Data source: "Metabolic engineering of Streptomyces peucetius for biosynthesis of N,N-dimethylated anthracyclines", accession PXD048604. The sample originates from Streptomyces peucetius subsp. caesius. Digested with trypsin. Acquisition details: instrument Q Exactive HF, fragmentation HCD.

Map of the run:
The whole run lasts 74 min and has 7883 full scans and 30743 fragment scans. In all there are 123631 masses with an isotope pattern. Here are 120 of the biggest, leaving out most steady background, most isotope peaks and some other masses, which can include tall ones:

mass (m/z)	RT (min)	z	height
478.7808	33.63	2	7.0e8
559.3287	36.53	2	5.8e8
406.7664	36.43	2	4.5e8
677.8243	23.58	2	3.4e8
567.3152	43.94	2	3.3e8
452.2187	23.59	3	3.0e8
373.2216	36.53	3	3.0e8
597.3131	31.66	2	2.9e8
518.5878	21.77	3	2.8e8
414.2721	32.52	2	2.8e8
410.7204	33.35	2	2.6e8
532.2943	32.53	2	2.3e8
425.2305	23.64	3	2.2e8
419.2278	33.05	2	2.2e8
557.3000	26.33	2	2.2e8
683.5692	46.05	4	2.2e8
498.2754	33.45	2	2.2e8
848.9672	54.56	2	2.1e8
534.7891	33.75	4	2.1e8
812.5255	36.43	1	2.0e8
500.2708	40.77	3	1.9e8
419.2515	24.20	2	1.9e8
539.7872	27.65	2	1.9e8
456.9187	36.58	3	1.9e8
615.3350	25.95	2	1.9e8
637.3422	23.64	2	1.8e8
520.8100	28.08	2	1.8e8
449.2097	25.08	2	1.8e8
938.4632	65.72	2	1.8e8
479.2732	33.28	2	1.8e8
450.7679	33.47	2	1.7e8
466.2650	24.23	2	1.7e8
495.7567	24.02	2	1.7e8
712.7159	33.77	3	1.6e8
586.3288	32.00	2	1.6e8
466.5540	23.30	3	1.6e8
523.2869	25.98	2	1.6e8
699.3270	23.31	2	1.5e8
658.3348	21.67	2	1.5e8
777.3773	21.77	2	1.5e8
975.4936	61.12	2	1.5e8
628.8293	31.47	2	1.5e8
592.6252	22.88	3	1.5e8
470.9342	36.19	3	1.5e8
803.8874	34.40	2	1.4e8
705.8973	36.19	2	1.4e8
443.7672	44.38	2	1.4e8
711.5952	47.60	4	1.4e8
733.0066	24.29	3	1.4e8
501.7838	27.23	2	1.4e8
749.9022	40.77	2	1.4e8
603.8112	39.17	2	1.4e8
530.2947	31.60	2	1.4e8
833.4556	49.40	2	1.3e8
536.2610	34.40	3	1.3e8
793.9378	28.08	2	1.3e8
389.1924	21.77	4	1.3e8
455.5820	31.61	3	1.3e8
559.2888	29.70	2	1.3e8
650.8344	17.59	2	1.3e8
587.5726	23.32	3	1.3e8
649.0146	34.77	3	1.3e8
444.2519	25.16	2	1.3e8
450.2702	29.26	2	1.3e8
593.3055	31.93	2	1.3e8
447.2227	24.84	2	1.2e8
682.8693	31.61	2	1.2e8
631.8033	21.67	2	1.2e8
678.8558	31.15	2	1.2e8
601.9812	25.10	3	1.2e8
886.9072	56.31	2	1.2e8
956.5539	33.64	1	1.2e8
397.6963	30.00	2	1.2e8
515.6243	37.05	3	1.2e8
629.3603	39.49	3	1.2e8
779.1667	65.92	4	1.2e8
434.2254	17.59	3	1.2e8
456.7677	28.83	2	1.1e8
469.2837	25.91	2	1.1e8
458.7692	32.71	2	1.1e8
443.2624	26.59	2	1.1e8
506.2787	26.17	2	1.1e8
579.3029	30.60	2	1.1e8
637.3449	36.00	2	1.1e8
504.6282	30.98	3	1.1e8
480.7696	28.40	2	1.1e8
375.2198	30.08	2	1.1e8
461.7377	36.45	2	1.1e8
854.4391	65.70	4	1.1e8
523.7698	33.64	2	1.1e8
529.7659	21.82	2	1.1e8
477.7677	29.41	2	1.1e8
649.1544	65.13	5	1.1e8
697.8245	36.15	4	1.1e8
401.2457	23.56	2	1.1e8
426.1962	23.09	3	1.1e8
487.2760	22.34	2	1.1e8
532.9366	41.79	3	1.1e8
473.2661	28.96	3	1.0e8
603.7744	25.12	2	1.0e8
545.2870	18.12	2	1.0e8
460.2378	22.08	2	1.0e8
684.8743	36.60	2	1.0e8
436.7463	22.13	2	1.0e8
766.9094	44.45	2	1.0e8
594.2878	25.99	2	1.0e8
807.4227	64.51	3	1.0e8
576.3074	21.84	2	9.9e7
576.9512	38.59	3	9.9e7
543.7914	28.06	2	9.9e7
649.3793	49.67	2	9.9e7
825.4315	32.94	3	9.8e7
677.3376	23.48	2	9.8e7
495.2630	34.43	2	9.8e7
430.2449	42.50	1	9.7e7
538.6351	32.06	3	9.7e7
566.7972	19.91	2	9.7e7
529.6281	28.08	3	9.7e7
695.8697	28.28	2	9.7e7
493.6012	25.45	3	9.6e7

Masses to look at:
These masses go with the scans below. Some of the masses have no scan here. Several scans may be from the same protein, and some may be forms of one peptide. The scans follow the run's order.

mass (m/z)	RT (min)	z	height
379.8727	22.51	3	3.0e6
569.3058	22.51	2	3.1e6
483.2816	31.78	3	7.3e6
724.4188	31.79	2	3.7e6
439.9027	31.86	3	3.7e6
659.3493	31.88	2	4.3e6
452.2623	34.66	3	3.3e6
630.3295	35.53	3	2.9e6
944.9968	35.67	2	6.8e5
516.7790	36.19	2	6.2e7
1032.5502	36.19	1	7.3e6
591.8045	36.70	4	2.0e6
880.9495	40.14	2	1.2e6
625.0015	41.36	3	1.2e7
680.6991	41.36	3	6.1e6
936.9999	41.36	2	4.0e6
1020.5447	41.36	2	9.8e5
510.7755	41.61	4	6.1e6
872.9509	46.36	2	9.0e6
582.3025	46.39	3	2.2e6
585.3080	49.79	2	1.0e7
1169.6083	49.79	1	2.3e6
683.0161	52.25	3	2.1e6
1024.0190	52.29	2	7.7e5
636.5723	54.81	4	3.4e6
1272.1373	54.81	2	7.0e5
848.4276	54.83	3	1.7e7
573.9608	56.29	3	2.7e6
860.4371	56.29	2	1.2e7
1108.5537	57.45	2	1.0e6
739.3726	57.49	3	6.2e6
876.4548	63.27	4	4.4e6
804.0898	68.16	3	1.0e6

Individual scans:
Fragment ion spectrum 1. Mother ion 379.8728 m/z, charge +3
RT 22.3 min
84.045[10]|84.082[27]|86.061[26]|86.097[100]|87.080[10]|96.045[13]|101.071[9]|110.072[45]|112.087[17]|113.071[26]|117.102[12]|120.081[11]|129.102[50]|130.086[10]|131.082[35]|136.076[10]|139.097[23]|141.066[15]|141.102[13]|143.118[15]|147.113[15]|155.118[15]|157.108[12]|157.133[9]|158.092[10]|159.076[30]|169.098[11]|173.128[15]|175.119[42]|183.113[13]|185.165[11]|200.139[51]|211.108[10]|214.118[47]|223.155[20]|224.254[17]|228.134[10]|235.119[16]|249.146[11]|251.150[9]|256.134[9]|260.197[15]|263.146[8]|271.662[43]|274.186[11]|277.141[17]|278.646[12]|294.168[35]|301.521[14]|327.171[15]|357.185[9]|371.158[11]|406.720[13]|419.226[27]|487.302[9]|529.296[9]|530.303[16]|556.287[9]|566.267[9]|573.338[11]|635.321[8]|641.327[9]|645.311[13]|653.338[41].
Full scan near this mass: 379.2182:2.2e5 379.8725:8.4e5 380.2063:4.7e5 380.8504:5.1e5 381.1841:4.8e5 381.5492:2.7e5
Ions assigned: nothing assigned
Top candidate: unknown

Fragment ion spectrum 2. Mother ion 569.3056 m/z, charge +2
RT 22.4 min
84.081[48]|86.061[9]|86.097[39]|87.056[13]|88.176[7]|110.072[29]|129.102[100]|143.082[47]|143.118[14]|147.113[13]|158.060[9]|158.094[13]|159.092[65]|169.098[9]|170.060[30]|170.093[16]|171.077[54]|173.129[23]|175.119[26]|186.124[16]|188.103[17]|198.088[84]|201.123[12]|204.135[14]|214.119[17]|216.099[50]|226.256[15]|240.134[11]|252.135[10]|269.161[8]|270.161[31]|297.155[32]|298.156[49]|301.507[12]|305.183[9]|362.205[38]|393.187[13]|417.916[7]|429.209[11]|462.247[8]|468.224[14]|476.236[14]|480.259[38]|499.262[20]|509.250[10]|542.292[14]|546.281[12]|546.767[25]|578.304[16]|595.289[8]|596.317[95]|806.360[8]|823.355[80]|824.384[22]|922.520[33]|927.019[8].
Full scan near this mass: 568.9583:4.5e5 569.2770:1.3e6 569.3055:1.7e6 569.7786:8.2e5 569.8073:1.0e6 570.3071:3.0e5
Ions assigned:
- y1 +K, 147.113
- y2 +G, 204.135
- y3 +T, 305.183
- y4 +G, 362.205
- y5 +H, 499.262
- y6 +P, 596.317
- y9 +VNL, 922.520
- b2 +[Carbamidomethyl]-GT, 216.099
- b4 +VN, 429.209
- b5 +L, 542.292
- y1-H2O, 129.102
- y2-H2O, 186.124
- y6-H2O, 578.304
- b2-H2O, 198.088
- b3-H2O, 297.155
- a1, 87.056
- a2, 188.103
- int. PHGT, 393.187
- int. NLPH, 462.247
- Imm-K-NH3, 84.081
- Imm-L/I, 86.097
- Imm-H, 110.072
Top candidate: [Carbamidomethyl]-GTVNLPHGTGK
Est. probability: 65%
Protein: Large ribosomal subunit protein uL1 (rplA, A0ABY6I9X2), if the peptide is right

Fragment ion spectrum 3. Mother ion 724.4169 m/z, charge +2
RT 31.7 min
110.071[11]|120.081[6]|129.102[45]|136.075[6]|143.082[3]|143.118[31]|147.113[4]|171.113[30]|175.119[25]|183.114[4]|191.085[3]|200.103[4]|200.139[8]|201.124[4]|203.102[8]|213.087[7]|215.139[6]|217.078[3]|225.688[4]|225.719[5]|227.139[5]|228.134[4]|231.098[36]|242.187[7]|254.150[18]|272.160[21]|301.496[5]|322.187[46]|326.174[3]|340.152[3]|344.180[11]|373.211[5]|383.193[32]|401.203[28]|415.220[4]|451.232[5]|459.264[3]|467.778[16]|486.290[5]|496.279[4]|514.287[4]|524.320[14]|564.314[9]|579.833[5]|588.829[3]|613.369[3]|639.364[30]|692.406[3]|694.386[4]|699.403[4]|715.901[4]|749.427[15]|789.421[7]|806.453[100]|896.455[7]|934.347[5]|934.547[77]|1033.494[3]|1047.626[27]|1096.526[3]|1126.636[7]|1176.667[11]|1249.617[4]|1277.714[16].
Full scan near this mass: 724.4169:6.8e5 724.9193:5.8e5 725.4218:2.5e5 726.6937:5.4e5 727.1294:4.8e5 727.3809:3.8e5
Ions assigned:
- y1 +R, 175.119
- y2 +F, 322.187
- y3 +E, 451.232
- y4 +I, 564.314
- y5 +K, 692.406
- y6 +G, 749.427
- y7 +G, 806.453
- y8 +K, 934.547
- y8++, 467.778
- y9 +I, 1047.626
- y9++, 524.320
- y10 +E, 1176.667
- y10++, 588.829
- y11 +T, 1277.714
- y11++, 639.364
- b2 +AV, 171.113
- b3 +T, 272.160
- b4 +E, 401.203
- b5 +I, 514.287
- b7 +KG, 699.403
- b11, 1126.636
- y7-NH3, 789.421
- y8-NH3++, 459.264
- y10-H2O++, 579.833
- b3-H2O, 254.150
- b4-H2O, 383.193
- b5-H2O, 496.279
- a2, 143.118
- a4, 373.211
- a5, 486.290
- p-NH3++, 715.901
- int. VT-H2O, 183.114
- int. VT, 201.124
- int. TE-CO, 203.102
- int. TE-H2O, 213.087
- int. TE, 231.098
- int. IK, 242.187
- int. TEI-H2O, 326.174
- int. TEI, 344.180
- Imm-F, 120.081
Top candidate: AVTEIKGGKIEFR
Est. probability: 99%
Protein: Large ribosomal subunit protein uL1 (rplA, A0ABY6I9X2)

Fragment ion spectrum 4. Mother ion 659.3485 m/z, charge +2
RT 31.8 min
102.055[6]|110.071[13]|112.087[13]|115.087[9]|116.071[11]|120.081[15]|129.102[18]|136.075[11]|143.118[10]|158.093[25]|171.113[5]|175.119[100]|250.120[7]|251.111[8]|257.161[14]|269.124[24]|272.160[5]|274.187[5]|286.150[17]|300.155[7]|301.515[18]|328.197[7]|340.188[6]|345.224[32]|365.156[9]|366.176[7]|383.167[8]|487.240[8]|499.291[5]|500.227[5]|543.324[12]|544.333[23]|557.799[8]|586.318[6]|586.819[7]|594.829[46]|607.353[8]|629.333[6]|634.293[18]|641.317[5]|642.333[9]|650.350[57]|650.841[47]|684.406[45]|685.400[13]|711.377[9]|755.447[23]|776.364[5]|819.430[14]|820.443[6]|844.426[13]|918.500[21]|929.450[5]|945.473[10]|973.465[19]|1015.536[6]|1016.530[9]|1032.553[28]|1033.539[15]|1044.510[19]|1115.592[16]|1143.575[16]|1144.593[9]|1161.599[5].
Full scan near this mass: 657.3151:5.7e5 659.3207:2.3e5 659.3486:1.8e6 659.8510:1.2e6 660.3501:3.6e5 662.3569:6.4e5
Ions assigned:
- y1 +R, 175.119
- y2 +V, 274.187
- y3 +A, 345.224
- y6 +PLE, 684.406
- y7 +A, 755.447
- y8 +Y, 918.500
- y9 +N, 1032.553
- y10++ +R, 594.829
- b2 +ER, 286.150
- b5 +NYA, 634.293
- b6++ +P, 366.176
- b7 +L, 844.426
- b8 +E, 973.465
- b8++, 487.240
- b9 +A, 1044.510
- b10 +V, 1143.575
- y1-NH3, 158.093
- y2-NH3, 257.161
- y3-NH3, 328.197
- y9-NH3, 1015.536
- y10-NH3++, 586.318
- b2-NH3, 269.124
- b3-NH3, 383.167
- a1, 102.055
- a8, 945.473
- p-H2O++, 650.350
- p-NH3++, 650.841
- int. AV-CO, 143.118
- int. AV, 171.113
- int. EAV, 300.155
- int. PLE, 340.188
- Imm-R-NH3, 112.087
- Imm-Y, 136.075
- y10-NH3++ 13C, 586.819
Top candidate: ERNYAPLEAVR
Est. probability: 99%
Protein: Large ribosomal subunit protein uL1 (rplA, A0ABY6I9X2)

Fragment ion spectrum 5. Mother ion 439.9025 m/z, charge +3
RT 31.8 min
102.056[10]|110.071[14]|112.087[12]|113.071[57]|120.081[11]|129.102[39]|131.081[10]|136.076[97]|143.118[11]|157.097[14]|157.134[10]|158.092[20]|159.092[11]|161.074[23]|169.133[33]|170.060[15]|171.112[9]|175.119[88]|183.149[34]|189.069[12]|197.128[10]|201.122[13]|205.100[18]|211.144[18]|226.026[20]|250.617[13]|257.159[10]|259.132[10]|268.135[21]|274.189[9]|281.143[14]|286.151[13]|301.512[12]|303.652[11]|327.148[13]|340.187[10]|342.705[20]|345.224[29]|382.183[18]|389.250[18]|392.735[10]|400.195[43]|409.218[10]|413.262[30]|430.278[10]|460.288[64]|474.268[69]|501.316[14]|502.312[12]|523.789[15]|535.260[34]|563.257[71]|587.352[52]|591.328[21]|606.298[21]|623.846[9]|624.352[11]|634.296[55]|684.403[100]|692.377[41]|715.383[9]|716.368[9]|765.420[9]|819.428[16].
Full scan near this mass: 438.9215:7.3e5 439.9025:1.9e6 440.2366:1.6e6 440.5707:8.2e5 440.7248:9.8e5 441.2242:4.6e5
Same neutral mass as scan 4, in a different charge state and at about the same time. Recurring here: scan 4's b2, b5, y1, y2, y3 and y6.
Ions assigned:
- y1 +R, 175.119
- y2 +V, 274.189
- y3 +A, 345.224
- y4 +E, 474.268
- y5 +L, 587.352
- y6 +P, 684.403
- y6++, 342.705
- b2 +ER, 286.151
- b3 +N, 400.195
- b4 +Y, 563.257
- b5 +A, 634.296
- y1-NH3, 158.092
- y2-NH3, 257.159
- b3-H2O, 382.183
- a1, 102.056
- a4, 535.260
- a5, 606.298
- int. AV-CO, 143.118
- int. AV, 171.112
- int. PL-CO, 183.149
- int. PL, 211.144
- int. PLE, 340.187
- Imm-R-NH3, 112.087
- Imm-Y, 136.076
Top candidate: ERNYAPLEAVR
Est. probability: 99%
Protein: Large ribosomal subunit protein uL1 (rplA, A0ABY6I9X2)

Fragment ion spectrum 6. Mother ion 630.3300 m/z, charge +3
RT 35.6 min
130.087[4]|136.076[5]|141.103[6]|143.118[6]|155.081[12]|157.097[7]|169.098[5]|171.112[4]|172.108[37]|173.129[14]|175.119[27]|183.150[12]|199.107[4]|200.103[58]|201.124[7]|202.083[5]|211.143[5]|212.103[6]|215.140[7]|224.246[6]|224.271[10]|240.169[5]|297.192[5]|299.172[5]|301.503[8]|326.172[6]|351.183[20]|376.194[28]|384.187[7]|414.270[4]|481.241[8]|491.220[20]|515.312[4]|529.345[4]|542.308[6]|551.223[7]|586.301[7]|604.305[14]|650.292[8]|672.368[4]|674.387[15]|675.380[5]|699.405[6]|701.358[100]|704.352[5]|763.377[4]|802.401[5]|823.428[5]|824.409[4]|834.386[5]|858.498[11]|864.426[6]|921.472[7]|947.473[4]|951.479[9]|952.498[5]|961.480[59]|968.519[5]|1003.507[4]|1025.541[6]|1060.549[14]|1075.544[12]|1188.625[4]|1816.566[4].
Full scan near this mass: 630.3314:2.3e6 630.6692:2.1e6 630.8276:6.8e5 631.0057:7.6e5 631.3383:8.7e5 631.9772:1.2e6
Ions assigned:
- y1 +R, 175.119
- y3 +SN, 376.194
- y4 +D, 491.220
- y5 +L, 604.305
- y6 +P, 701.358
- y6++, 351.183
- y9 +PGI, 968.519
- y10 +G, 1025.541
- b4, 414.270
- b9, 921.472
- b11 +PG, 1075.544
- b12 +I, 1188.625
- y5-H2O, 586.301
- b7-H2O, 699.405
- int. GPG, 212.103
- int. PLD, 326.172
Top candidate: KATLTTTM[Oxidation]GPGIPLDSNR
Est. probability: 90%
Protein: Large ribosomal subunit protein uL1 (rplA, A0ABY6I9X2)

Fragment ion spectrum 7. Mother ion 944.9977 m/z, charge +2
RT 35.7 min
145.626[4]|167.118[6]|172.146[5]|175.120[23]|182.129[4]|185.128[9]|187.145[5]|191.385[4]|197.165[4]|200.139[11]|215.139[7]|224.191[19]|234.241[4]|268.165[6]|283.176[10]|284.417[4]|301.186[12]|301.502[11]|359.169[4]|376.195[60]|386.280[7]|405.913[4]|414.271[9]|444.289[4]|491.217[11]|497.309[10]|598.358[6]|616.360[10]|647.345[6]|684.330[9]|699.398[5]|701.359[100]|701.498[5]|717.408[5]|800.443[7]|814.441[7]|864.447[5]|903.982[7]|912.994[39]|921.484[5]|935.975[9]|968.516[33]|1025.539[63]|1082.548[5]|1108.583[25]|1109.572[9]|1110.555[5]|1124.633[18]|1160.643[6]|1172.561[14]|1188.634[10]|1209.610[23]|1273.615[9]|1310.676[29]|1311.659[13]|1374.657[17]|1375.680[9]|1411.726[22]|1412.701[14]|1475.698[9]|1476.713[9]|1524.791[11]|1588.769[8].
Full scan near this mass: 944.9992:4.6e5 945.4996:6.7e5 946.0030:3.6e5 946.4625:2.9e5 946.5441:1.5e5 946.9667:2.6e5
The same neutral mass as scan 6, at another charge and at about the same time. Recurring here: scan 6's b9, b12, y1, y3, y4, y6, y9 and y10.
Ions assigned:
- y1 +R, 175.120
- y3 +SN, 376.195
- y4 +D, 491.217
- y6 +PL, 701.359
- y7 +I, 814.441
- y9 +PG, 968.516
- y10 +G, 1025.539
- y11 +M[Oxidation], 1172.561
- y12 +T, 1273.615
- y13 +T, 1374.657
- y14 +T, 1475.698
- y15 +L, 1588.769
- b2 +KA, 200.139
- b3 +T, 301.186
- b4 +L, 414.271
- b6 +TT, 616.360
- b7 +T, 717.408
- b8 +M[Oxidation], 864.447
- b9 +G, 921.484
- b12 +PGI, 1188.634
- y3-NH3, 359.169
- y6-NH3, 684.330
- y15-CH4SO, 1524.791
- b2-H2O, 182.129
- b3-H2O, 283.176
- b5-H2O, 497.309
- b6-H2O, 598.358
- b7-H2O, 699.398
- b12-CH4SO, 1124.633
- a2, 172.146
- p-CH4SO++, 912.994
- p-H2O++, 935.975
- int. TL-CO, 187.145
- int. TL, 215.139
- int. PGI, 268.165
- y14 13C, 1476.713
Top candidate: KATLTTTM[Oxidation]GPGIPLDSNR
Est. probability: 99%
Protein: Large ribosomal subunit protein uL1 (rplA, A0ABY6I9X2)

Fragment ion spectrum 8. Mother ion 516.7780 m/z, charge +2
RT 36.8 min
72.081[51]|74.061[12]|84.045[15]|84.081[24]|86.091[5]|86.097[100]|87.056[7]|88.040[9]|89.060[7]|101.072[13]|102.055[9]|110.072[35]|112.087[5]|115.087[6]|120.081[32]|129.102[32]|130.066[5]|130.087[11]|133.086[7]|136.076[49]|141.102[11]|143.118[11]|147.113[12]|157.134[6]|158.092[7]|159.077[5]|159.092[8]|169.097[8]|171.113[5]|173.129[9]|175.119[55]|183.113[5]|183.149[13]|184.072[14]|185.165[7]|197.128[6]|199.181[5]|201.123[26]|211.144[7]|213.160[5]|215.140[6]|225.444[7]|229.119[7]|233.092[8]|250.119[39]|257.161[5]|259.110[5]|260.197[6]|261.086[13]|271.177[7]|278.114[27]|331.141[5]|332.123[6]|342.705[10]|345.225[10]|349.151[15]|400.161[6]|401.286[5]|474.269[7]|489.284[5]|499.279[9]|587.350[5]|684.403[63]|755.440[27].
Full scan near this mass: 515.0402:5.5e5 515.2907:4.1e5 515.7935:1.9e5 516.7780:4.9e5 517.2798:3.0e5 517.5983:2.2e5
Compared with scan 4, the neutral mass is about 285.14 Da lighter. Shared peaks include scan 4's y1, y3, y6 and y7. Shifted by that mass: scan 4's b5 to 349.151 (b3 here).
Ions assigned:
- y1 +R, 175.119
- y3 +AV, 345.225
- y4 +E, 474.269
- y5 +L, 587.350
- y6 +P, 684.403
- y6++, 342.705
- y7 +A, 755.440
- b2 +NY, 278.114
- b3 +A, 349.151
- y1-NH3, 158.092
- y2-NH3, 257.161
- b2-NH3, 261.086
- b3-H2O, 331.141
- b3-NH3, 332.123
- a1, 87.056
- a2, 250.119
- int. AP-CO, 141.102
- int. AV-CO, 143.118
- int. AP, 169.097
- int. AV, 171.113
- int. PL-CO, 183.149
- int. PL, 211.144
- Imm-V, 72.081
- Imm-E-H2O, 84.045
- Imm-L/I, 86.097
- Imm-E, 102.055
- Imm-R-NH3, 112.087
- Imm-Y, 136.076
Top candidate: NYAPLEAVR
Est. probability: 99%
Protein: Large ribosomal subunit protein uL1 (rplA, A0ABY6I9X2)

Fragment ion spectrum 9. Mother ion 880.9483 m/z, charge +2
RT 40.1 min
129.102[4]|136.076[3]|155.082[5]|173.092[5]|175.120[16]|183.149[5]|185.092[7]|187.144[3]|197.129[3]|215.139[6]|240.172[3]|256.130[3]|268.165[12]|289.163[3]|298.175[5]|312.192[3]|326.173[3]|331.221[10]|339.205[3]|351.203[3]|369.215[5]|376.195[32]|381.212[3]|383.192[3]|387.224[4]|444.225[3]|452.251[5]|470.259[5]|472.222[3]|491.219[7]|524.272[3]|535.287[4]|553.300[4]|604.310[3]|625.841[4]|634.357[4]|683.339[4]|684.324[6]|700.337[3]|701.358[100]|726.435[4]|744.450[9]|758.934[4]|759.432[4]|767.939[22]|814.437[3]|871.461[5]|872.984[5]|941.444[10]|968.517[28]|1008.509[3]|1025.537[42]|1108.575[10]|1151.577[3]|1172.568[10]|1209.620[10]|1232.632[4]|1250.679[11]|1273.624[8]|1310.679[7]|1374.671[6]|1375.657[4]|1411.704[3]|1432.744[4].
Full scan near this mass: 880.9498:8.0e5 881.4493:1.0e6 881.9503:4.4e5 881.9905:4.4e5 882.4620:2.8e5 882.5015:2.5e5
Compared with scan 6, this peptide measures about 128.09 Da lighter. The peaks in common include that scan's y1, y3, y4, y5, y6, y9 and y10.
Ions assigned:
- y1 +R, 175.120
- y2 +N, 289.163
- y3 +S, 376.195
- y4 +D, 491.219
- y5 +L, 604.310
- y6 +P, 701.358
- y7 +I, 814.437
- y8 +G, 871.461
- y9 +P, 968.517
- y10 +G, 1025.537
- y11 +M[Oxidation], 1172.568
- y12 +T, 1273.624
- y13 +T, 1374.671
- b2 +AT, 173.092
- b4 +LT, 387.224
- y6-H2O, 683.339
- y6-NH3, 684.324
- y10-NH3, 1008.509
- y11-CH4SO, 1108.575
- y12-CH4SO, 1209.620
- b2-H2O, 155.082
- b3-H2O, 268.165
- b4-H2O, 369.215
- b5-H2O, 470.259
- int. TL-CO, 187.144
- int. TL-H2O, 197.129
- int. TL, 215.139
- int. PLD, 326.173
Top candidate: ATLTTTM[Oxidation]GPGIPLDSNR
Est. probability: 99%
Protein: Large ribosomal subunit protein uL1 (rplA, A0ABY6I9X2)

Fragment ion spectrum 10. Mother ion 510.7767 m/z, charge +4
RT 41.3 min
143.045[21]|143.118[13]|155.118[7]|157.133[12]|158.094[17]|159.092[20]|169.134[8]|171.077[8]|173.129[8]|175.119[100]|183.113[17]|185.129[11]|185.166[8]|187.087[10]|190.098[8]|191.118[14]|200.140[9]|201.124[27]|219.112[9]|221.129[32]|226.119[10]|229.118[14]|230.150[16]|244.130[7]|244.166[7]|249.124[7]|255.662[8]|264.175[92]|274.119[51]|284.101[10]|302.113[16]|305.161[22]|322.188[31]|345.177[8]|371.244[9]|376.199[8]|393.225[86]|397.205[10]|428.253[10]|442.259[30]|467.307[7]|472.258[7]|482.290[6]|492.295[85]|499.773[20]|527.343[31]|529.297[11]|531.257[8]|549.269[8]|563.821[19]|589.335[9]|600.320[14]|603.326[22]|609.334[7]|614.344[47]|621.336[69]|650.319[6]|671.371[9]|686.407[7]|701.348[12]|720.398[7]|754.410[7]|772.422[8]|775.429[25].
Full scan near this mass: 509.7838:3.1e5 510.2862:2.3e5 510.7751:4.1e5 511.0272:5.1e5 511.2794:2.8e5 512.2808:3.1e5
Ions assigned:
- y1 +R, 175.119
- y2 +F, 322.188
- y3 +A, 393.225
- y4 +V, 492.295
- y5 +E, 621.336
- y6 +V, 720.398
- b2 +LA, 185.129
- b4 +KD, 428.253
- b5 +T, 529.297
- b7 +AA, 671.371
- b8 +T, 772.422
- y1-NH3, 158.094
- y2-NH3, 305.161
- y3-NH3, 376.199
- y5-H2O, 603.326
- b8-H2O, 754.410
- a2, 157.133
- int. TV-CO, 173.129
- int. TV-H2O, 183.113
- int. AF-CO, 191.118
- int. AK, 200.140
- int. TV, 201.124
- int. AF, 219.112
- int. VE, 229.118
- int. TK, 230.150
- int. KD, 244.130
- int. KDT, 345.177
Top candidate: LAKDTAATKFDGTVEVAFR
Est. probability: 99%
Protein: Large ribosomal subunit protein uL1 (rplA, A0ABY6I9X2)

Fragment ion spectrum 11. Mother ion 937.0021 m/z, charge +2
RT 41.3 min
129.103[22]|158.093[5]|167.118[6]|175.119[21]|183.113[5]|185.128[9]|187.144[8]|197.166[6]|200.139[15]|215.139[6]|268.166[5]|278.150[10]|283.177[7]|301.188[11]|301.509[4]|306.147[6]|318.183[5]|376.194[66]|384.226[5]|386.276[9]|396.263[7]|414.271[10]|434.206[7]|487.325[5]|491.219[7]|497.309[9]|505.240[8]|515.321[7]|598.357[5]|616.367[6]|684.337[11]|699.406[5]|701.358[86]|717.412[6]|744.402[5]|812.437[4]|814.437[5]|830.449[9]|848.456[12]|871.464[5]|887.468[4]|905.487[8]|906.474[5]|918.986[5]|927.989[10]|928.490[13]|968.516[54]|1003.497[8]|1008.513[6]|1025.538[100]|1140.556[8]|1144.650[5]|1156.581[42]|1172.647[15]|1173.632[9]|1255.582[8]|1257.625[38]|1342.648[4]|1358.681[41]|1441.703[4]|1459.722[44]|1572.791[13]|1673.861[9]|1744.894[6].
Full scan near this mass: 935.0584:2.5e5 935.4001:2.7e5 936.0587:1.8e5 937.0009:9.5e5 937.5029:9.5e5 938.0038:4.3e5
Against scan 6, the neutral mass is about 15.98 Da lighter. Shared peaks include scan 6's b4, y1, y3, y4, y6, y9 and y10.
Ions assigned:
- y1 +R, 175.119
- y3 +SN, 376.194
- y4 +D, 491.219
- y6 +PL, 701.358
- y7 +I, 814.437
- y8 +G, 871.464
- y9 +P, 968.516
- y10 +G, 1025.538
- y11 +M, 1156.581
- y12 +T, 1257.625
- y13 +T, 1358.681
- y14 +T, 1459.722
- y16 +TL, 1673.861
- y17 +A, 1744.894
- b2 +KA, 200.139
- b3 +T, 301.188
- b4 +L, 414.271
- b5 +T, 515.321
- b6 +T, 616.367
- b7 +T, 717.412
- b8 +M, 848.456
- y1-NH3, 158.093
- y6-NH3, 684.337
- y10-NH3, 1008.513
- y14-H2O, 1441.703
- b2-NH3, 183.113
- b3-H2O, 283.177
- b4-H2O, 396.263
- b5-H2O, 497.309
- b6-H2O, 598.357
- b7-H2O, 699.406
- b8-H2O, 830.449
- b9-H2O, 887.468
- a4, 386.276
- a5, 487.325
- p-H2O++, 927.989
- p-NH3++, 928.490
- int. TL-CO, 187.144
- int. TL, 215.139
- int. PGI, 268.166
Top candidate: KATLTTTMGPGIPLDSNR
Est. probability: 99%
Protein: Large ribosomal subunit protein uL1 (rplA, A0ABY6I9X2)

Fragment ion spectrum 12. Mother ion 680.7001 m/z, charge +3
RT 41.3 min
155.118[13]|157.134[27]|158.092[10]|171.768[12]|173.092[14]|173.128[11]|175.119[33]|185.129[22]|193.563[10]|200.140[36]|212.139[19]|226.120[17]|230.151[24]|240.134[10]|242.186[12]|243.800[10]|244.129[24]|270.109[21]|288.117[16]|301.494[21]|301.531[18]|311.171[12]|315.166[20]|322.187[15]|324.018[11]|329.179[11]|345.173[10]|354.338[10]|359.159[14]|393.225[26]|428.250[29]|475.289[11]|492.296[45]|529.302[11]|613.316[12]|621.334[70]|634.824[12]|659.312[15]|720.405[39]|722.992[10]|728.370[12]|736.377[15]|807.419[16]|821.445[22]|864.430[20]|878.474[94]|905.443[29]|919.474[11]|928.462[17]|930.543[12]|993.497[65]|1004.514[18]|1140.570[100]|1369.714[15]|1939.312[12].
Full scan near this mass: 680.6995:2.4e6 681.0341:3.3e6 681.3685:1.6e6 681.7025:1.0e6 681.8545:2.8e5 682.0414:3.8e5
The same neutral mass as scan 10, at another charge and at about the same time. The peaks in common include that scan's b4, b5, y1, y2, y3, y4, y5 and y6.
Ions assigned:
- y1 +R, 175.119
- y2 +F, 322.187
- y3 +A, 393.225
- y4 +V, 492.296
- y5 +E, 621.334
- y5++, 311.171
- y6 +V, 720.405
- y7 +T, 821.445
- y8 +G, 878.474
- y9 +D, 993.497
- y10 +F, 1140.570
- y12 +TK, 1369.714
- y16++, 864.430
- b2 +LA, 185.129
- b4 +KD, 428.250
- b5 +T, 529.302
- y1-NH3, 158.092
- y17-H2O++, 919.474
- a2, 157.134
- int. TA, 173.092
- int. AK, 200.140
- int. TK-H2O, 212.139
- int. TK, 230.151
- int. KD, 244.129
- int. DTA-H2O, 270.109
- int. DTA, 288.117
- int. AKD, 315.166
- int. DTAA, 359.159
Top candidate: LAKDTAATKFDGTVEVAFR
Est. probability: 99%
Protein: Large ribosomal subunit protein uL1 (rplA, A0ABY6I9X2)

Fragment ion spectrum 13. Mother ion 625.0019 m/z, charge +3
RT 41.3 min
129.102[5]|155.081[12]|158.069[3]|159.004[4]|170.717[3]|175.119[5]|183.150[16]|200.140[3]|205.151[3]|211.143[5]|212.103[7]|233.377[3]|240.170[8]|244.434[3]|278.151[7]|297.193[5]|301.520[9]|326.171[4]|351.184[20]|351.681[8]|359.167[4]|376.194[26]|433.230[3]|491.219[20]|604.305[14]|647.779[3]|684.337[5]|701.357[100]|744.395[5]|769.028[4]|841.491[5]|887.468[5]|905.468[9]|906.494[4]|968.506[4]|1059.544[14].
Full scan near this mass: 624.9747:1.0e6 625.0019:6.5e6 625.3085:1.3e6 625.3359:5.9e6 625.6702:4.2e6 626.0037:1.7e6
The same neutral mass as scan 11, at another charge and at about the same time. The peaks in common include scan 11's b2, y1, y3, y4, y6 and y9.
Ions assigned:
- y1 +R, 175.119
- y3 +SN, 376.194
- y4 +D, 491.219
- y5 +L, 604.305
- y6 +P, 701.357
- y6++, 351.184
- y9 +PGI, 968.506
- b2 +KA, 200.140
- b9, 905.468
- b11 +PG, 1059.544
- y3-NH3, 359.167
- y6-NH3, 684.337
- b9-H2O, 887.468
- int. GP, 155.081
- int. IP-CO, 183.150
- int. IP, 211.143
- int. GPG, 212.103
- int. PLD, 326.171
Top candidate: KATLTTTMGPGIPLDSNR
Est. probability: 90%
Protein: Large ribosomal subunit protein uL1 (rplA, A0ABY6I9X2)

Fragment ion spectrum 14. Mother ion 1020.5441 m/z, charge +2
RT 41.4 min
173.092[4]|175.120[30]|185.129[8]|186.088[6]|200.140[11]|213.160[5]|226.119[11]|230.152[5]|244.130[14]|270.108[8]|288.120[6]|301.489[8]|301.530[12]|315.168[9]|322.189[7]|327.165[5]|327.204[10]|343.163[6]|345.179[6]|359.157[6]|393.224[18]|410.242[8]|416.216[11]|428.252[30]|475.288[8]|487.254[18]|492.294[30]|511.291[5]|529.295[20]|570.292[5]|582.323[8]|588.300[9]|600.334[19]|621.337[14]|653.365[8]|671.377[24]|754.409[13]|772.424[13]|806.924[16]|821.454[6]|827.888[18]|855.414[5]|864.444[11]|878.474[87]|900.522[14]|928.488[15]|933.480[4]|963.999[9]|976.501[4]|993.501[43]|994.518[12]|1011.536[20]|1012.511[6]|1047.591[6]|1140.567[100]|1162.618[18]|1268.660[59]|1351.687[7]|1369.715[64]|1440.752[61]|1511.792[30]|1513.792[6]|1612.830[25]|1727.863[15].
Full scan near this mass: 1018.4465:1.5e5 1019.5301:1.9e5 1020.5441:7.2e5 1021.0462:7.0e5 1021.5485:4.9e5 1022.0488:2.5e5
The same neutral mass as scan 10, at another charge and at about the same time. Shared peaks include scan 10's b5, b7, b8, y1, y2, y3, y4 and y5.
Ions assigned:
- y1 +R, 175.120
- y2 +F, 322.189
- y3 +A, 393.224
- y4 +V, 492.294
- y5 +E, 621.337
- y7 +TV, 821.454
- y8 +G, 878.474
- y9 +D, 993.501
- y10 +F, 1140.567
- y11 +K, 1268.660
- y12 +T, 1369.715
- y13 +A, 1440.752
- y14 +A, 1511.792
- y15 +T, 1612.830
- y15++, 806.924
- y16 +D, 1727.863
- y16++, 864.444
- y17++ +K, 928.488
- y18++ +A, 963.999
- b2 +LA, 185.129
- b4 +KD, 428.252
- b5 +T, 529.295
- b6 +A, 600.334
- b7 +A, 671.377
- b8 +T, 772.424
- b9 +K, 900.522
- b10 +F, 1047.591
- b11 +D, 1162.618
- b18++, 933.480
- y12-H2O, 1351.687
- b4-H2O, 410.242
- b5-H2O, 511.291
- b6-H2O, 582.323
- b7-H2O, 653.365
- b8-H2O, 754.409
- p-H2O++, 1011.536
- int. TA, 173.092
- int. AK, 200.140
- int. TK, 230.152
- int. KD, 244.130
- int. DTA-H2O, 270.108
- int. DTA, 288.120
- int. AKD, 315.168
- int. KDT-H2O, 327.165
- int. KDT, 345.179
- int. DTAA, 359.157
- int. AKDT, 416.216
Top candidate: LAKDTAATKFDGTVEVAFR
Est. probability: 99%
Protein: Large ribosomal subunit protein uL1 (rplA, A0ABY6I9X2)

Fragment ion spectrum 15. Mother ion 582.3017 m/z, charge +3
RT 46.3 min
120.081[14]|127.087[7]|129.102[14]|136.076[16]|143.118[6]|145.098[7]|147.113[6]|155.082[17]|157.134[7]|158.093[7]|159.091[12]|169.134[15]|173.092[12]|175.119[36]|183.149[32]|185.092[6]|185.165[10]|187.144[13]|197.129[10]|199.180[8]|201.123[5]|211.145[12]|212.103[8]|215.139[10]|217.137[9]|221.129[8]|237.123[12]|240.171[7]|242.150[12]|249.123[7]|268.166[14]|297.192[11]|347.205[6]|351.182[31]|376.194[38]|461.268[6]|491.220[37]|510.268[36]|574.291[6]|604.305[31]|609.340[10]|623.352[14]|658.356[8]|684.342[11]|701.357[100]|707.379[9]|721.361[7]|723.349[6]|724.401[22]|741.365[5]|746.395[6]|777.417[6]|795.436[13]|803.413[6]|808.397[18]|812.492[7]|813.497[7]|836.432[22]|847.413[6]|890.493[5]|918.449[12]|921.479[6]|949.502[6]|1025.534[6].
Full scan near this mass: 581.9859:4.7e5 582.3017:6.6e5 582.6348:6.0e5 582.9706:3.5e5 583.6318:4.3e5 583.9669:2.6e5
Against scan 9, this peptide measures about 16.00 Da lighter. Recurring here: scan 9's b2, y1, y3, y4, y5, y6 and y10.
Ions assigned:
- y1 +R, 175.119
- y3 +SN, 376.194
- y4 +D, 491.220
- y5 +L, 604.305
- y6 +P, 701.357
- y6++, 351.182
- y10, 1025.534
- b2 +AT, 173.092
- y1-NH3, 158.093
- y14-H2O++, 721.361
- b2-H2O, 155.082
- b3-H2O, 268.166
- a2, 145.098
- int. IP-CO, 183.149
- int. TL-CO, 187.144
- int. TL-H2O, 197.129
- int. IP, 211.145
- int. GPG, 212.103
- int. TL, 215.139
Top candidate: ATLTTTMGPGIPLDSNR
Est. probability: 90%
Protein: Large ribosomal subunit protein uL1 (rplA, A0ABY6I9X2)
Probable second peptide in the scan: GALLSFAEAQR [z=2] - b3 242.150, y5 574.291, y7 808.397, y8 921.479

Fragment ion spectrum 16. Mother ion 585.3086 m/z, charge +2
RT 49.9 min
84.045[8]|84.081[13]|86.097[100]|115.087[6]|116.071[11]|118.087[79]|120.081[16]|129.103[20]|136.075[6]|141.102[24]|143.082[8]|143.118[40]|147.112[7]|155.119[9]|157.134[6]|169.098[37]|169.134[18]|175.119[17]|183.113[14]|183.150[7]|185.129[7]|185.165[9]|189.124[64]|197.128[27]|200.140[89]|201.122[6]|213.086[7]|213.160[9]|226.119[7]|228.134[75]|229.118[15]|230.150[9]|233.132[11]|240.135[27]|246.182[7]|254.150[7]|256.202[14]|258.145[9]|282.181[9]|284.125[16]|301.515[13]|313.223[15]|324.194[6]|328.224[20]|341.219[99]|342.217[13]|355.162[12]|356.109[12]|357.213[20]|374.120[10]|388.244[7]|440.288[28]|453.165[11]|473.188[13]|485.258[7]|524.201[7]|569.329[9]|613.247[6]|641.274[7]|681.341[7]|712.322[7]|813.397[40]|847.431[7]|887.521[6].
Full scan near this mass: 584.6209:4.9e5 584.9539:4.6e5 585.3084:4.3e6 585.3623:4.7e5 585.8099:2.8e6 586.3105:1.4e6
Ions assigned:
- y1 +V, 118.087
- y2 +A, 189.124
- y4 +PA, 357.213
- b2 +NL, 228.134
- b3 +L, 341.219
- b4 +V, 440.288
- b5 +E, 569.329
- b7 +ED, 813.397
- y7-H2O, 712.322
- b3-NH3, 324.194
- b6-NH3, 681.341
- a2, 200.140
- a3, 313.223
- int. AA-CO, 115.087
- int. PA-CO, 141.102
- int. AA, 143.082
- int. PA, 169.098
- int. LV-CO, 185.165
- int. VE-CO, 201.122
- int. DP, 213.086
- int. LV, 213.160
- int. VE, 229.118
- int. PAA, 240.135
- int. DPA, 284.125
- int. DPAA, 355.162
- int. EED-H2O, 356.109
- int. EED, 374.120
- int. VEED, 473.188
- Imm-E-H2O, 84.045
- Imm-L/I, 86.097
Top candidate: NLLVEEDPAAV
Est. probability: 99%
Protein: Large ribosomal subunit protein uL1 (rplA, A0ABY6I9X2)

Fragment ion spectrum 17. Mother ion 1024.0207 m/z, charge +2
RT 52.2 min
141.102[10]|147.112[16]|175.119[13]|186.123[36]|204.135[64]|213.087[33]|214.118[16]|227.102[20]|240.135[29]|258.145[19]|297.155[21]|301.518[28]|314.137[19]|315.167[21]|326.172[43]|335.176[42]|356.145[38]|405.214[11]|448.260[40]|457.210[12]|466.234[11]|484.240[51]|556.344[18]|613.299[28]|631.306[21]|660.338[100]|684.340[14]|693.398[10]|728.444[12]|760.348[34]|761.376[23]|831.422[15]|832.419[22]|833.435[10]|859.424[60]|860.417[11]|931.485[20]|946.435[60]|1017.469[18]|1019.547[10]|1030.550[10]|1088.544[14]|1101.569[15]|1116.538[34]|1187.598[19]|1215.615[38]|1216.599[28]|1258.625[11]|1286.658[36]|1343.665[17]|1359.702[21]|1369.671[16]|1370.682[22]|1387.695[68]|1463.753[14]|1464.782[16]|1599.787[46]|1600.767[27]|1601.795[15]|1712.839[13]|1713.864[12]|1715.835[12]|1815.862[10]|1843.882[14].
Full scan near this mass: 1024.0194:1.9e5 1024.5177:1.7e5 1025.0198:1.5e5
Ions assigned:
- y1 +K, 147.112
- y2 +G, 204.135
- y3 +M, 335.176
- y4 +L, 448.260
- y6 +PD, 660.338
- y7 +T, 761.376
- y8 +A, 832.419
- y9 +V, 931.485
- y10 +V, 1030.550
- b6, 684.340
- b7 +F, 831.422
- b8 +D, 946.435
- b9 +A, 1017.469
- b10 +V, 1116.538
- b11 +V, 1215.615
- b12 +A, 1286.658
- b13 +T, 1387.695
- b15 +PD, 1599.787
- b16 +L, 1712.839
- b17 +M, 1843.882
- y2-H2O, 186.123
- b13-H2O, 1369.671
- b13-NH3, 1370.682
- a10, 1088.544
- a13, 1359.702
- int. PD, 213.087
- int. PDL, 326.172
- int. PDLM, 457.210
Top candidate: GNRLNEFDAVVATPDLMGK
Est. probability: 99%
Protein: Large ribosomal subunit protein uL1 (rplA, A0ABY6I9X2)

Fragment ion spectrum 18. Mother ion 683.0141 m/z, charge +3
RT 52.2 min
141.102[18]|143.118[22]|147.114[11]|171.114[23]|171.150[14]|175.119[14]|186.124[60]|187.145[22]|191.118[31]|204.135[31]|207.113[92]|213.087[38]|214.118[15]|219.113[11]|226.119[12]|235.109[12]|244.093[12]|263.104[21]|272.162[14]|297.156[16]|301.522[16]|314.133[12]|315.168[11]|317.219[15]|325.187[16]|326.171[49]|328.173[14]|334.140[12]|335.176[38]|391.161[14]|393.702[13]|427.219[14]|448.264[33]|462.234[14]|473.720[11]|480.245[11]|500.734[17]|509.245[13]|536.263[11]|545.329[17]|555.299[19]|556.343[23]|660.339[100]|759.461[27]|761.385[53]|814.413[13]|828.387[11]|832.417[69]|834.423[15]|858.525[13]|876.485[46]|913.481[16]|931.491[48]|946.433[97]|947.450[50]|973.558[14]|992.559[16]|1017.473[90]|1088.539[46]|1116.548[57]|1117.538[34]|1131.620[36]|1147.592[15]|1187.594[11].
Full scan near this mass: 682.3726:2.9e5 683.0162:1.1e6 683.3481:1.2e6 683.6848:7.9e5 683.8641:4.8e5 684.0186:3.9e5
The same neutral mass as scan 17, in a different charge state and at about the same time. Recurring here: that scan's y1, y2, y3, y4, y6, y7, y8 and y9.
Ions assigned:
- y1 +K, 147.114
- y2 +G, 204.135
- y3 +M, 335.176
- y4 +L, 448.264
- y6 +PD, 660.339
- y7 +T, 761.385
- y8 +A, 832.417
- y9 +V, 931.491
- b3 +GNR, 328.173
- b5 +LN, 555.299
- b8 +EFD, 946.433
- b8++, 473.720
- b9 +A, 1017.473
- b9++, 509.245
- b10 +V, 1116.548
- y2-H2O, 186.124
- y8-H2O, 814.413
- y9-H2O, 913.481
- b9-NH3++, 500.734
- int. AV-CO, 143.118
- int. AV, 171.114
- int. PD, 213.087
- int. FD-CO, 235.109
- int. NE, 244.093
- int. FD, 263.104
- int. VAT, 272.162
- int. TPD, 314.133
- int. PDL, 326.171
- int. FDA, 334.140
- int. NEF, 391.161
- int. TPDL, 427.219
Top candidate: GNRLNEFDAVVATPDLMGK
Est. probability: 99%
Protein: Large ribosomal subunit protein uL1 (rplA, A0ABY6I9X2)

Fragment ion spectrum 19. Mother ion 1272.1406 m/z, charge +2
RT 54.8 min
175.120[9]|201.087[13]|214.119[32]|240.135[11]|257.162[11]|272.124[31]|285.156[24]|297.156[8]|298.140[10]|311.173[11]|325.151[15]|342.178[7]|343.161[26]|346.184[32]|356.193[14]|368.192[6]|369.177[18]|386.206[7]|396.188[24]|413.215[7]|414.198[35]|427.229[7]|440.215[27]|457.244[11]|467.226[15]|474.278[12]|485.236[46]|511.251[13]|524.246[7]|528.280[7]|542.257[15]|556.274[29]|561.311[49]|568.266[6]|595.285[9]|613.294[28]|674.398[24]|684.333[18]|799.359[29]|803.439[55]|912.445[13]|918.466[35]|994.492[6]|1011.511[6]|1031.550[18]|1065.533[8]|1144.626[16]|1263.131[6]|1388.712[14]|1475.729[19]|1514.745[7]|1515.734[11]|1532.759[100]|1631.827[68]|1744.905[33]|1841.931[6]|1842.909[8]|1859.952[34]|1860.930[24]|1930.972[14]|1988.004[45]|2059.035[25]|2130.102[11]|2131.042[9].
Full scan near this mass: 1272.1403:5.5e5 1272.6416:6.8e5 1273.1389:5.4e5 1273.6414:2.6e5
Ions assigned:
- y1 +R, 175.120
- y3 +GN, 346.184
- y4 +K, 474.278
- y5 +S, 561.311
- y6 +I, 674.398
- y7 +E, 803.439
- y8 +D, 918.466
- y9 +I, 1031.550
- y10 +L, 1144.626
- y12 +DE, 1388.712
- y13 +S, 1475.729
- y14 +G, 1532.759
- y15 +V, 1631.827
- y16 +I, 1744.905
- y17 +D, 1859.952
- y18 +A, 1930.972
- y19 +G, 1988.004
- y20 +A, 2059.035
- y21++ +A, 1065.533
- b3 +AAA, 214.119
- b4 +A, 285.156
- b5 +E, 414.198
- b6 +A, 485.236
- b7 +A, 556.274
- b8 +G, 613.294
- b9 +A, 684.333
- b10 +D, 799.359
- b11 +I, 912.445
- b12 +V, 1011.511
- y14-H2O, 1514.745
- y14-NH3, 1515.734
- y17-H2O, 1841.931
- y17-NH3, 1842.909
- b5-H2O, 396.188
- b6-H2O, 467.226
- b8-H2O, 595.285
- a4, 257.162
- a5, 386.206
- a6, 457.244
- a7, 528.280
- p-H2O++, 1263.131
- int. AE, 201.087
- int. AAE, 272.124
- int. AAAE, 343.161
Top candidate: AAAAEAAGADIVGSDELIDEISKGNR
Est. probability: 99%
Protein: Large ribosomal subunit protein uL1 (rplA, A0ABY6I9X2)

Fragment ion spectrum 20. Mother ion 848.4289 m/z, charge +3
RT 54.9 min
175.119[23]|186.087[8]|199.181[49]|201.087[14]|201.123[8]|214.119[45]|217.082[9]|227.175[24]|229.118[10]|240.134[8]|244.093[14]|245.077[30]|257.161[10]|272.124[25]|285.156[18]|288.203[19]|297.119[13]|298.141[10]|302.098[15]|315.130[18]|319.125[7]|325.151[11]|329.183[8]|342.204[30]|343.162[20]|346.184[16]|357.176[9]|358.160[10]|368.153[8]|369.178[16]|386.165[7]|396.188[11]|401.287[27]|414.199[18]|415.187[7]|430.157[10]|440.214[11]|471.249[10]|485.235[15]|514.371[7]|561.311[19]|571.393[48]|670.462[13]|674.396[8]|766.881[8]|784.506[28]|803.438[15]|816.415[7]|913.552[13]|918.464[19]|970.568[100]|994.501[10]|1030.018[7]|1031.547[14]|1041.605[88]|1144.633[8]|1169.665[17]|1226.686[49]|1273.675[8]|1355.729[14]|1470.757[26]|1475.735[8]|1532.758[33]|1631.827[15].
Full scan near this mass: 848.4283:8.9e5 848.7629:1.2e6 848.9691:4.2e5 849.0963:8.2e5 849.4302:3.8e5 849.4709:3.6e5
Same neutral mass as scan 19, in a different charge state and at about the same time. The peaks in common include that scan's y6, y7, y8, y9, y10, y13, y14 and y15.
Ions assigned:
- y1 +R, 175.119
- y3 +GN, 346.184
- y5 +SK, 561.311
- y6 +I, 674.396
- y7 +E, 803.438
- y8 +D, 918.464
- y9 +I, 1031.547
- y10 +L, 1144.633
- y11 +E, 1273.675
- y13 +SD, 1475.735
- y14 +G, 1532.758
- y14++, 766.881
- y15 +V, 1631.827
- y15++, 816.415
- y19++, 994.501
- y20++ +A, 1030.018
- b3 +AAA, 214.119
- b4 +A, 285.156
- b5 +E, 414.199
- b6 +A, 485.235
- b5-H2O, 396.188
- a4, 257.161
- int. GAD, 244.093
- int. AAE, 272.124
- int. AGAD, 315.130
- int. LID, 342.204
- int. AAAE, 343.162
- int. GADI, 357.176
- int. DEL, 358.160
Top candidate: AAAAEAAGADIVGSDELIDEISKGNR
Est. probability: 99%
Protein: Large ribosomal subunit protein uL1 (rplA, A0ABY6I9X2)

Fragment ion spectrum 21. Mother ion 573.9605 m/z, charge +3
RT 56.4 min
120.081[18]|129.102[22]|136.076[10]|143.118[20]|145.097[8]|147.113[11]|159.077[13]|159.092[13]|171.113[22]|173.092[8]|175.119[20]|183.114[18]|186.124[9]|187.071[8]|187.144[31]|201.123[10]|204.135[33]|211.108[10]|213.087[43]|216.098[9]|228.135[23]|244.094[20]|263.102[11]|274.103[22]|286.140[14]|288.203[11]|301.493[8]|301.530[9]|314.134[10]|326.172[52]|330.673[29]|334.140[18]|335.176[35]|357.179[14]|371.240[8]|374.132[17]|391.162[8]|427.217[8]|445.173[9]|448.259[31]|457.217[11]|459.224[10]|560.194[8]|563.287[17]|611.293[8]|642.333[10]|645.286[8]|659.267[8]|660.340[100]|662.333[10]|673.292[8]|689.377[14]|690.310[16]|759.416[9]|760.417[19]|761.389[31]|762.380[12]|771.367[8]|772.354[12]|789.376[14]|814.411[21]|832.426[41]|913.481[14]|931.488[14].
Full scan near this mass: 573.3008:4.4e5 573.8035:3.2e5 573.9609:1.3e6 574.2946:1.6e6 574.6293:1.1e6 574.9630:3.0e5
Relative to scan 18, this peptide measures about 327.16 Da lighter. Recurring here: that scan's y1, y2, y3, y4, y6, y7, y8 and y9. Shifted by that mass: scan 18's b5 to 228.135 (b2 here), b9 to 690.310 (b6 here), b10 to 789.376 (b7 here).
Ions assigned:
- y1 +K, 147.113
- y2 +G, 204.135
- y3 +M, 335.176
- y4 +L, 448.259
- y5 +D, 563.287
- y6 +P, 660.340
- y6++, 330.673
- y7 +T, 761.389
- y8 +A, 832.426
- y9 +V, 931.488
- b2 +LN, 228.135
- b3 +E, 357.179
- b6 +FDA, 690.310
- b7 +V, 789.376
- y1-H2O, 129.102
- y2-H2O, 186.124
- y6-H2O, 642.333
- y8-H2O, 814.411
- y9-H2O, 913.481
- b2-NH3, 211.108
- b7-H2O, 771.367
- b7-NH3, 772.354
- int. AV-CO, 143.118
- int. AT-CO, 145.097
- int. DA-CO, 159.077
- int. AV, 171.113
- int. AT, 173.092
- int. DA, 187.071
- int. PD, 213.087
- int. NE-CO, 216.098
- int. NE, 244.094
- int. FD, 263.102
- int. DAV, 286.140
- int. TPD, 314.134
- int. PDL, 326.172
- int. FDA, 334.140
- int. NEF, 391.162
- int. TPDL, 427.217
- Imm-F, 120.081
Top candidate: LNEFDAVVATPDLMGK
Est. probability: 99%
Protein: Large ribosomal subunit protein uL1 (rplA, A0ABY6I9X2)

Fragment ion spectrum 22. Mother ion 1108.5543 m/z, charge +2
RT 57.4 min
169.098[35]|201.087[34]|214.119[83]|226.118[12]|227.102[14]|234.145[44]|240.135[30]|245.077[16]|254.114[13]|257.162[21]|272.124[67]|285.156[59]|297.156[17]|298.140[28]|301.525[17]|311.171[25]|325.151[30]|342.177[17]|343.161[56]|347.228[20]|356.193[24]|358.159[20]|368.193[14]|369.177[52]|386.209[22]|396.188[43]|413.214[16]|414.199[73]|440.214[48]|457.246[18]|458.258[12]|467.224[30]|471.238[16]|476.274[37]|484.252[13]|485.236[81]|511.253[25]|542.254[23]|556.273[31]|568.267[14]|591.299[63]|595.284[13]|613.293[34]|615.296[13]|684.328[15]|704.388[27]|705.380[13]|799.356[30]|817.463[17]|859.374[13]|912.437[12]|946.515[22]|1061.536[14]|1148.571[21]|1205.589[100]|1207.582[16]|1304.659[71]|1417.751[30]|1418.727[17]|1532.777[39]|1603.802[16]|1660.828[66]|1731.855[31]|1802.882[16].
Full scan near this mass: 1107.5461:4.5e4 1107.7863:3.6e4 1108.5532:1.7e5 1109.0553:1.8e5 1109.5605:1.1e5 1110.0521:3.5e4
Compared with scan 20, this peptide measures about 327.17 Da lighter. Recurring here: that scan's b3, b4, b5 and b6. Moved by the same mass: scan 20's y5 to 234.145 (y2 here), y6 to 347.228 (y3 here), y7 to 476.274 (y4 here), y8 to 591.299 (y5 here), y9 to 704.388 (y6 here).
Ions assigned:
- y2 +SK, 234.145
- y3 +I, 347.228
- y4 +E, 476.274
- y5 +D, 591.299
- y6 +I, 704.388
- y7 +L, 817.463
- y8 +E, 946.515
- y9 +D, 1061.536
- y10 +S, 1148.571
- y11 +G, 1205.589
- y12 +V, 1304.659
- y13 +I, 1417.751
- y14 +D, 1532.777
- y15 +A, 1603.802
- y16 +G, 1660.828
- y17 +A, 1731.855
- y18 +A, 1802.882
- b3 +AAA, 214.119
- b4 +A, 285.156
- b5 +E, 414.199
- b6 +A, 485.236
- b7 +A, 556.273
- b8 +G, 613.293
- b9 +A, 684.328
- b10 +D, 799.356
- b11 +I, 912.437
- y4-H2O, 458.258
- b5-H2O, 396.188
- b6-H2O, 467.224
- b8-H2O, 595.284
- a4, 257.162
- int. AE, 201.087
- int. DE, 245.077
- int. AAE-H2O, 254.114
- int. AAE, 272.124
- int. AAAE, 343.161
- int. DEL, 358.159
Top candidate: AAAAEAAGADIVGSDELIDEISK
Est. probability: 99%
Protein: Large ribosomal subunit protein uL1 (rplA, A0ABY6I9X2)

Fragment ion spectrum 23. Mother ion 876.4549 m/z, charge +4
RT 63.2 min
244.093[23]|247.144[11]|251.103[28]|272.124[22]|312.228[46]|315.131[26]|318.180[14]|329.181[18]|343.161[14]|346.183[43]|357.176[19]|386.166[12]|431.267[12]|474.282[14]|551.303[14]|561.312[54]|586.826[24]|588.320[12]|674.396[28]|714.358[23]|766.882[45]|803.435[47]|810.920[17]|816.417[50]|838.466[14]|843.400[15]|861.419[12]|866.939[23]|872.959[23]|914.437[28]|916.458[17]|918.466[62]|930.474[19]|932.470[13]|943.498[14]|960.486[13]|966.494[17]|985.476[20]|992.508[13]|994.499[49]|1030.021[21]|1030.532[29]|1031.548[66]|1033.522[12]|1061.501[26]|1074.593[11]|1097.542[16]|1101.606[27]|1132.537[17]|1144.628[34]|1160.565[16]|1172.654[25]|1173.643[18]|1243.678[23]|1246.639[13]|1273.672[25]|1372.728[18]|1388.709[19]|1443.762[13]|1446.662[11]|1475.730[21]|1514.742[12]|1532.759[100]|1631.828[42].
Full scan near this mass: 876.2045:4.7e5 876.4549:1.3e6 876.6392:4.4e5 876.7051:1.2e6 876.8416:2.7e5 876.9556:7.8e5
Ions assigned:
- y3 +GNR, 346.183
- y4 +K, 474.282
- y5 +S, 561.312
- y6 +I, 674.396
- y8 +DE, 918.466
- y9 +I, 1031.548
- y10 +L, 1144.628
- y11 +E, 1273.672
- y12 +D, 1388.709
- y13 +S, 1475.730
- y14 +G, 1532.759
- y14++, 766.882
- y15 +V, 1631.828
- y15++, 816.417
- y16++ +I, 872.959
- y17++ +D, 930.474
- y19++ +GA, 994.499
- y20++ +A, 1030.021
- b3 +VLV, 312.228
- b8, 803.435
- b11 +RAA, 1101.606
- b11++, 551.303
- b12 +A, 1172.654
- b12++, 586.826
- b13 +A, 1243.678
- b14 +E, 1372.728
- b15 +A, 1443.762
- b31++, 1514.742
- int. GAD, 244.093
- int. VF, 247.144
- int. AAE, 272.124
- int. AGAD, 315.131
- int. VFA, 318.180
- int. AAAE, 343.161
- int. GADI, 357.176
- int. LVFA, 431.267
Top candidate: VLVFATGDRAAAAEAAGADIVGSDELIDEISKGNR with an M+1 precursor
Est. probability: 99%
Protein: Large ribosomal subunit protein uL1 (rplA, A0ABY6I9X2)

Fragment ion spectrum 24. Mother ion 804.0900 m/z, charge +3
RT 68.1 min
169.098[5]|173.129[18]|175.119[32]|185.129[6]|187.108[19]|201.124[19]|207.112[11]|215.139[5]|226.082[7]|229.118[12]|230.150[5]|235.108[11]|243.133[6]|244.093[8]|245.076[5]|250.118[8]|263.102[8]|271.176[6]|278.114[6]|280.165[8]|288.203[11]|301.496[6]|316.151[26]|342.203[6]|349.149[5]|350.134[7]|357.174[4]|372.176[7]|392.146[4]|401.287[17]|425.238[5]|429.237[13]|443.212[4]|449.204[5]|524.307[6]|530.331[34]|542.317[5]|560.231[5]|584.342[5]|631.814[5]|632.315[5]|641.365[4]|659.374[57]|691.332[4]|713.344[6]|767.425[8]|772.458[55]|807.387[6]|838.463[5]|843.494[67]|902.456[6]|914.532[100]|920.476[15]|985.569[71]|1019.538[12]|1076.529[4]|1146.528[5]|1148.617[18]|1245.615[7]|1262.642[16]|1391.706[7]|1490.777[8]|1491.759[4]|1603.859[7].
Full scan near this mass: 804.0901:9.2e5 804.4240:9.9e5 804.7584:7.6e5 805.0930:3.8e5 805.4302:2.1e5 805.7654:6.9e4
Ions assigned:
- y1 +R, 175.119
- y2 +L, 288.203
- y3 +I, 401.287
- y4 +E, 530.331
- y5 +E, 659.374
- y6 +L, 772.458
- y7 +A, 843.494
- y8 +A, 914.532
- y9 +A, 985.569
- y10 +Y, 1148.617
- y12 +EN, 1391.706
- y13 +V, 1490.777
- y14 +L, 1603.859
- b2 +VS, 187.108
- b4 +FD, 449.204
- b7 +ETK, 807.387
- b8 +L, 920.476
- b9 +V, 1019.538
- b11 +EN, 1262.642
- b11++, 631.814
- b12++ +Y, 713.344
- y2-NH3, 271.176
- y5-H2O, 641.365
- b2-H2O, 169.098
- b5-H2O, 560.231
- b8-H2O, 902.456
- b11-NH3, 1245.615
- int. AL, 185.129
- int. VE-CO, 201.124
- int. SF-CO, 207.112
- int. LE-CO, 215.139
- int. EN-H2O, 226.082
- int. VE, 229.118
- int. TK, 230.150
- int. SF, 235.108
- int. LE, 243.133
- int. EN, 244.093
- int. DE, 245.076
- int. NY-CO, 250.118
- int. FD, 263.102
- int. NY, 278.114
- int. LVE, 342.203
- int. NYA, 349.149
- int. SFD, 350.134
- int. LEE, 372.176
- int. FDE, 392.146
- int. ALEE, 443.212
- b11++ 13C, 632.315
Top candidate: VSFDETKLVENYAAALEEILR
Est. probability: 99%
Protein: Large ribosomal subunit protein uL1 (rplA, A0ABY6I9X2)

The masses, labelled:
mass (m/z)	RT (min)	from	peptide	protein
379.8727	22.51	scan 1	no label	-
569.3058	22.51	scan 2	[Carbamidomethyl]-GTVNLPHGTGK (uncertain)	rplA, if the peptide is right
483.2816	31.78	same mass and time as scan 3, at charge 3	AVTEIKGGKIEFR	rplA
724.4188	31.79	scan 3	AVTEIKGGKIEFR	rplA
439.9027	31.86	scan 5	ERNYAPLEAVR	rplA
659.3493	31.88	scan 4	ERNYAPLEAVR	rplA
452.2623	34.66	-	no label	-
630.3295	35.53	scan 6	KATLTTTM[Oxidation]GPGIPLDSNR	rplA
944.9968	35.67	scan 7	KATLTTTM[Oxidation]GPGIPLDSNR	rplA
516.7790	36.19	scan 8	NYAPLEAVR	rplA
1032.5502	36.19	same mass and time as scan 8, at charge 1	NYAPLEAVR	rplA
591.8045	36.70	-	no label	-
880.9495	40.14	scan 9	ATLTTTM[Oxidation]GPGIPLDSNR	rplA
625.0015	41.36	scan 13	KATLTTTMGPGIPLDSNR	rplA
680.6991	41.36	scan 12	LAKDTAATKFDGTVEVAFR	rplA
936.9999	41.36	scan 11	KATLTTTMGPGIPLDSNR	rplA
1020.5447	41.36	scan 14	LAKDTAATKFDGTVEVAFR	rplA
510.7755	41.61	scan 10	LAKDTAATKFDGTVEVAFR	rplA
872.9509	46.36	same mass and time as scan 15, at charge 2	ATLTTTMGPGIPLDSNR	rplA
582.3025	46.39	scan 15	ATLTTTMGPGIPLDSNR	rplA
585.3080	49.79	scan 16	NLLVEEDPAAV	rplA
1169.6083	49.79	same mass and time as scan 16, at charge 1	NLLVEEDPAAV	rplA
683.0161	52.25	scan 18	GNRLNEFDAVVATPDLMGK	rplA
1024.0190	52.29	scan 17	GNRLNEFDAVVATPDLMGK	rplA
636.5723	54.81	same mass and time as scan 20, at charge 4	AAAAEAAGADIVGSDELIDEISKGNR	rplA
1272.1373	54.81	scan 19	AAAAEAAGADIVGSDELIDEISKGNR	rplA
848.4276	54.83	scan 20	AAAAEAAGADIVGSDELIDEISKGNR	rplA
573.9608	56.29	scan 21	LNEFDAVVATPDLMGK	rplA
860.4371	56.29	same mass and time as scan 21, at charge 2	LNEFDAVVATPDLMGK	rplA
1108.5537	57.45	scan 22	AAAAEAAGADIVGSDELIDEISK	rplA
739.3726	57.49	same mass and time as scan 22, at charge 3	AAAAEAAGADIVGSDELIDEISK	rplA
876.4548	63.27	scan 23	VLVFATGDRAAAAEAAGADIVGSDELIDEISKGNR with an M+1 precursor	rplA
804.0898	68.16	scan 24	VSFDETKLVENYAAALEEILR	rplA

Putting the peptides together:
- Scans 3, 4, 5, 6, 7, 8, 9, 10, 11, 12, 13, 14, 15, 16, 17, 18, 19, 20, 21, 22, 23 and 24: 13 peptides of Large ribosomal subunit protein uL1 (rplA, A0ABY6I9X2). These scans cover residues 17-46, 74-124, 153-165, 179-199, 212-229 and 232-242 of its 242 residues. Scan 2 may belong here too.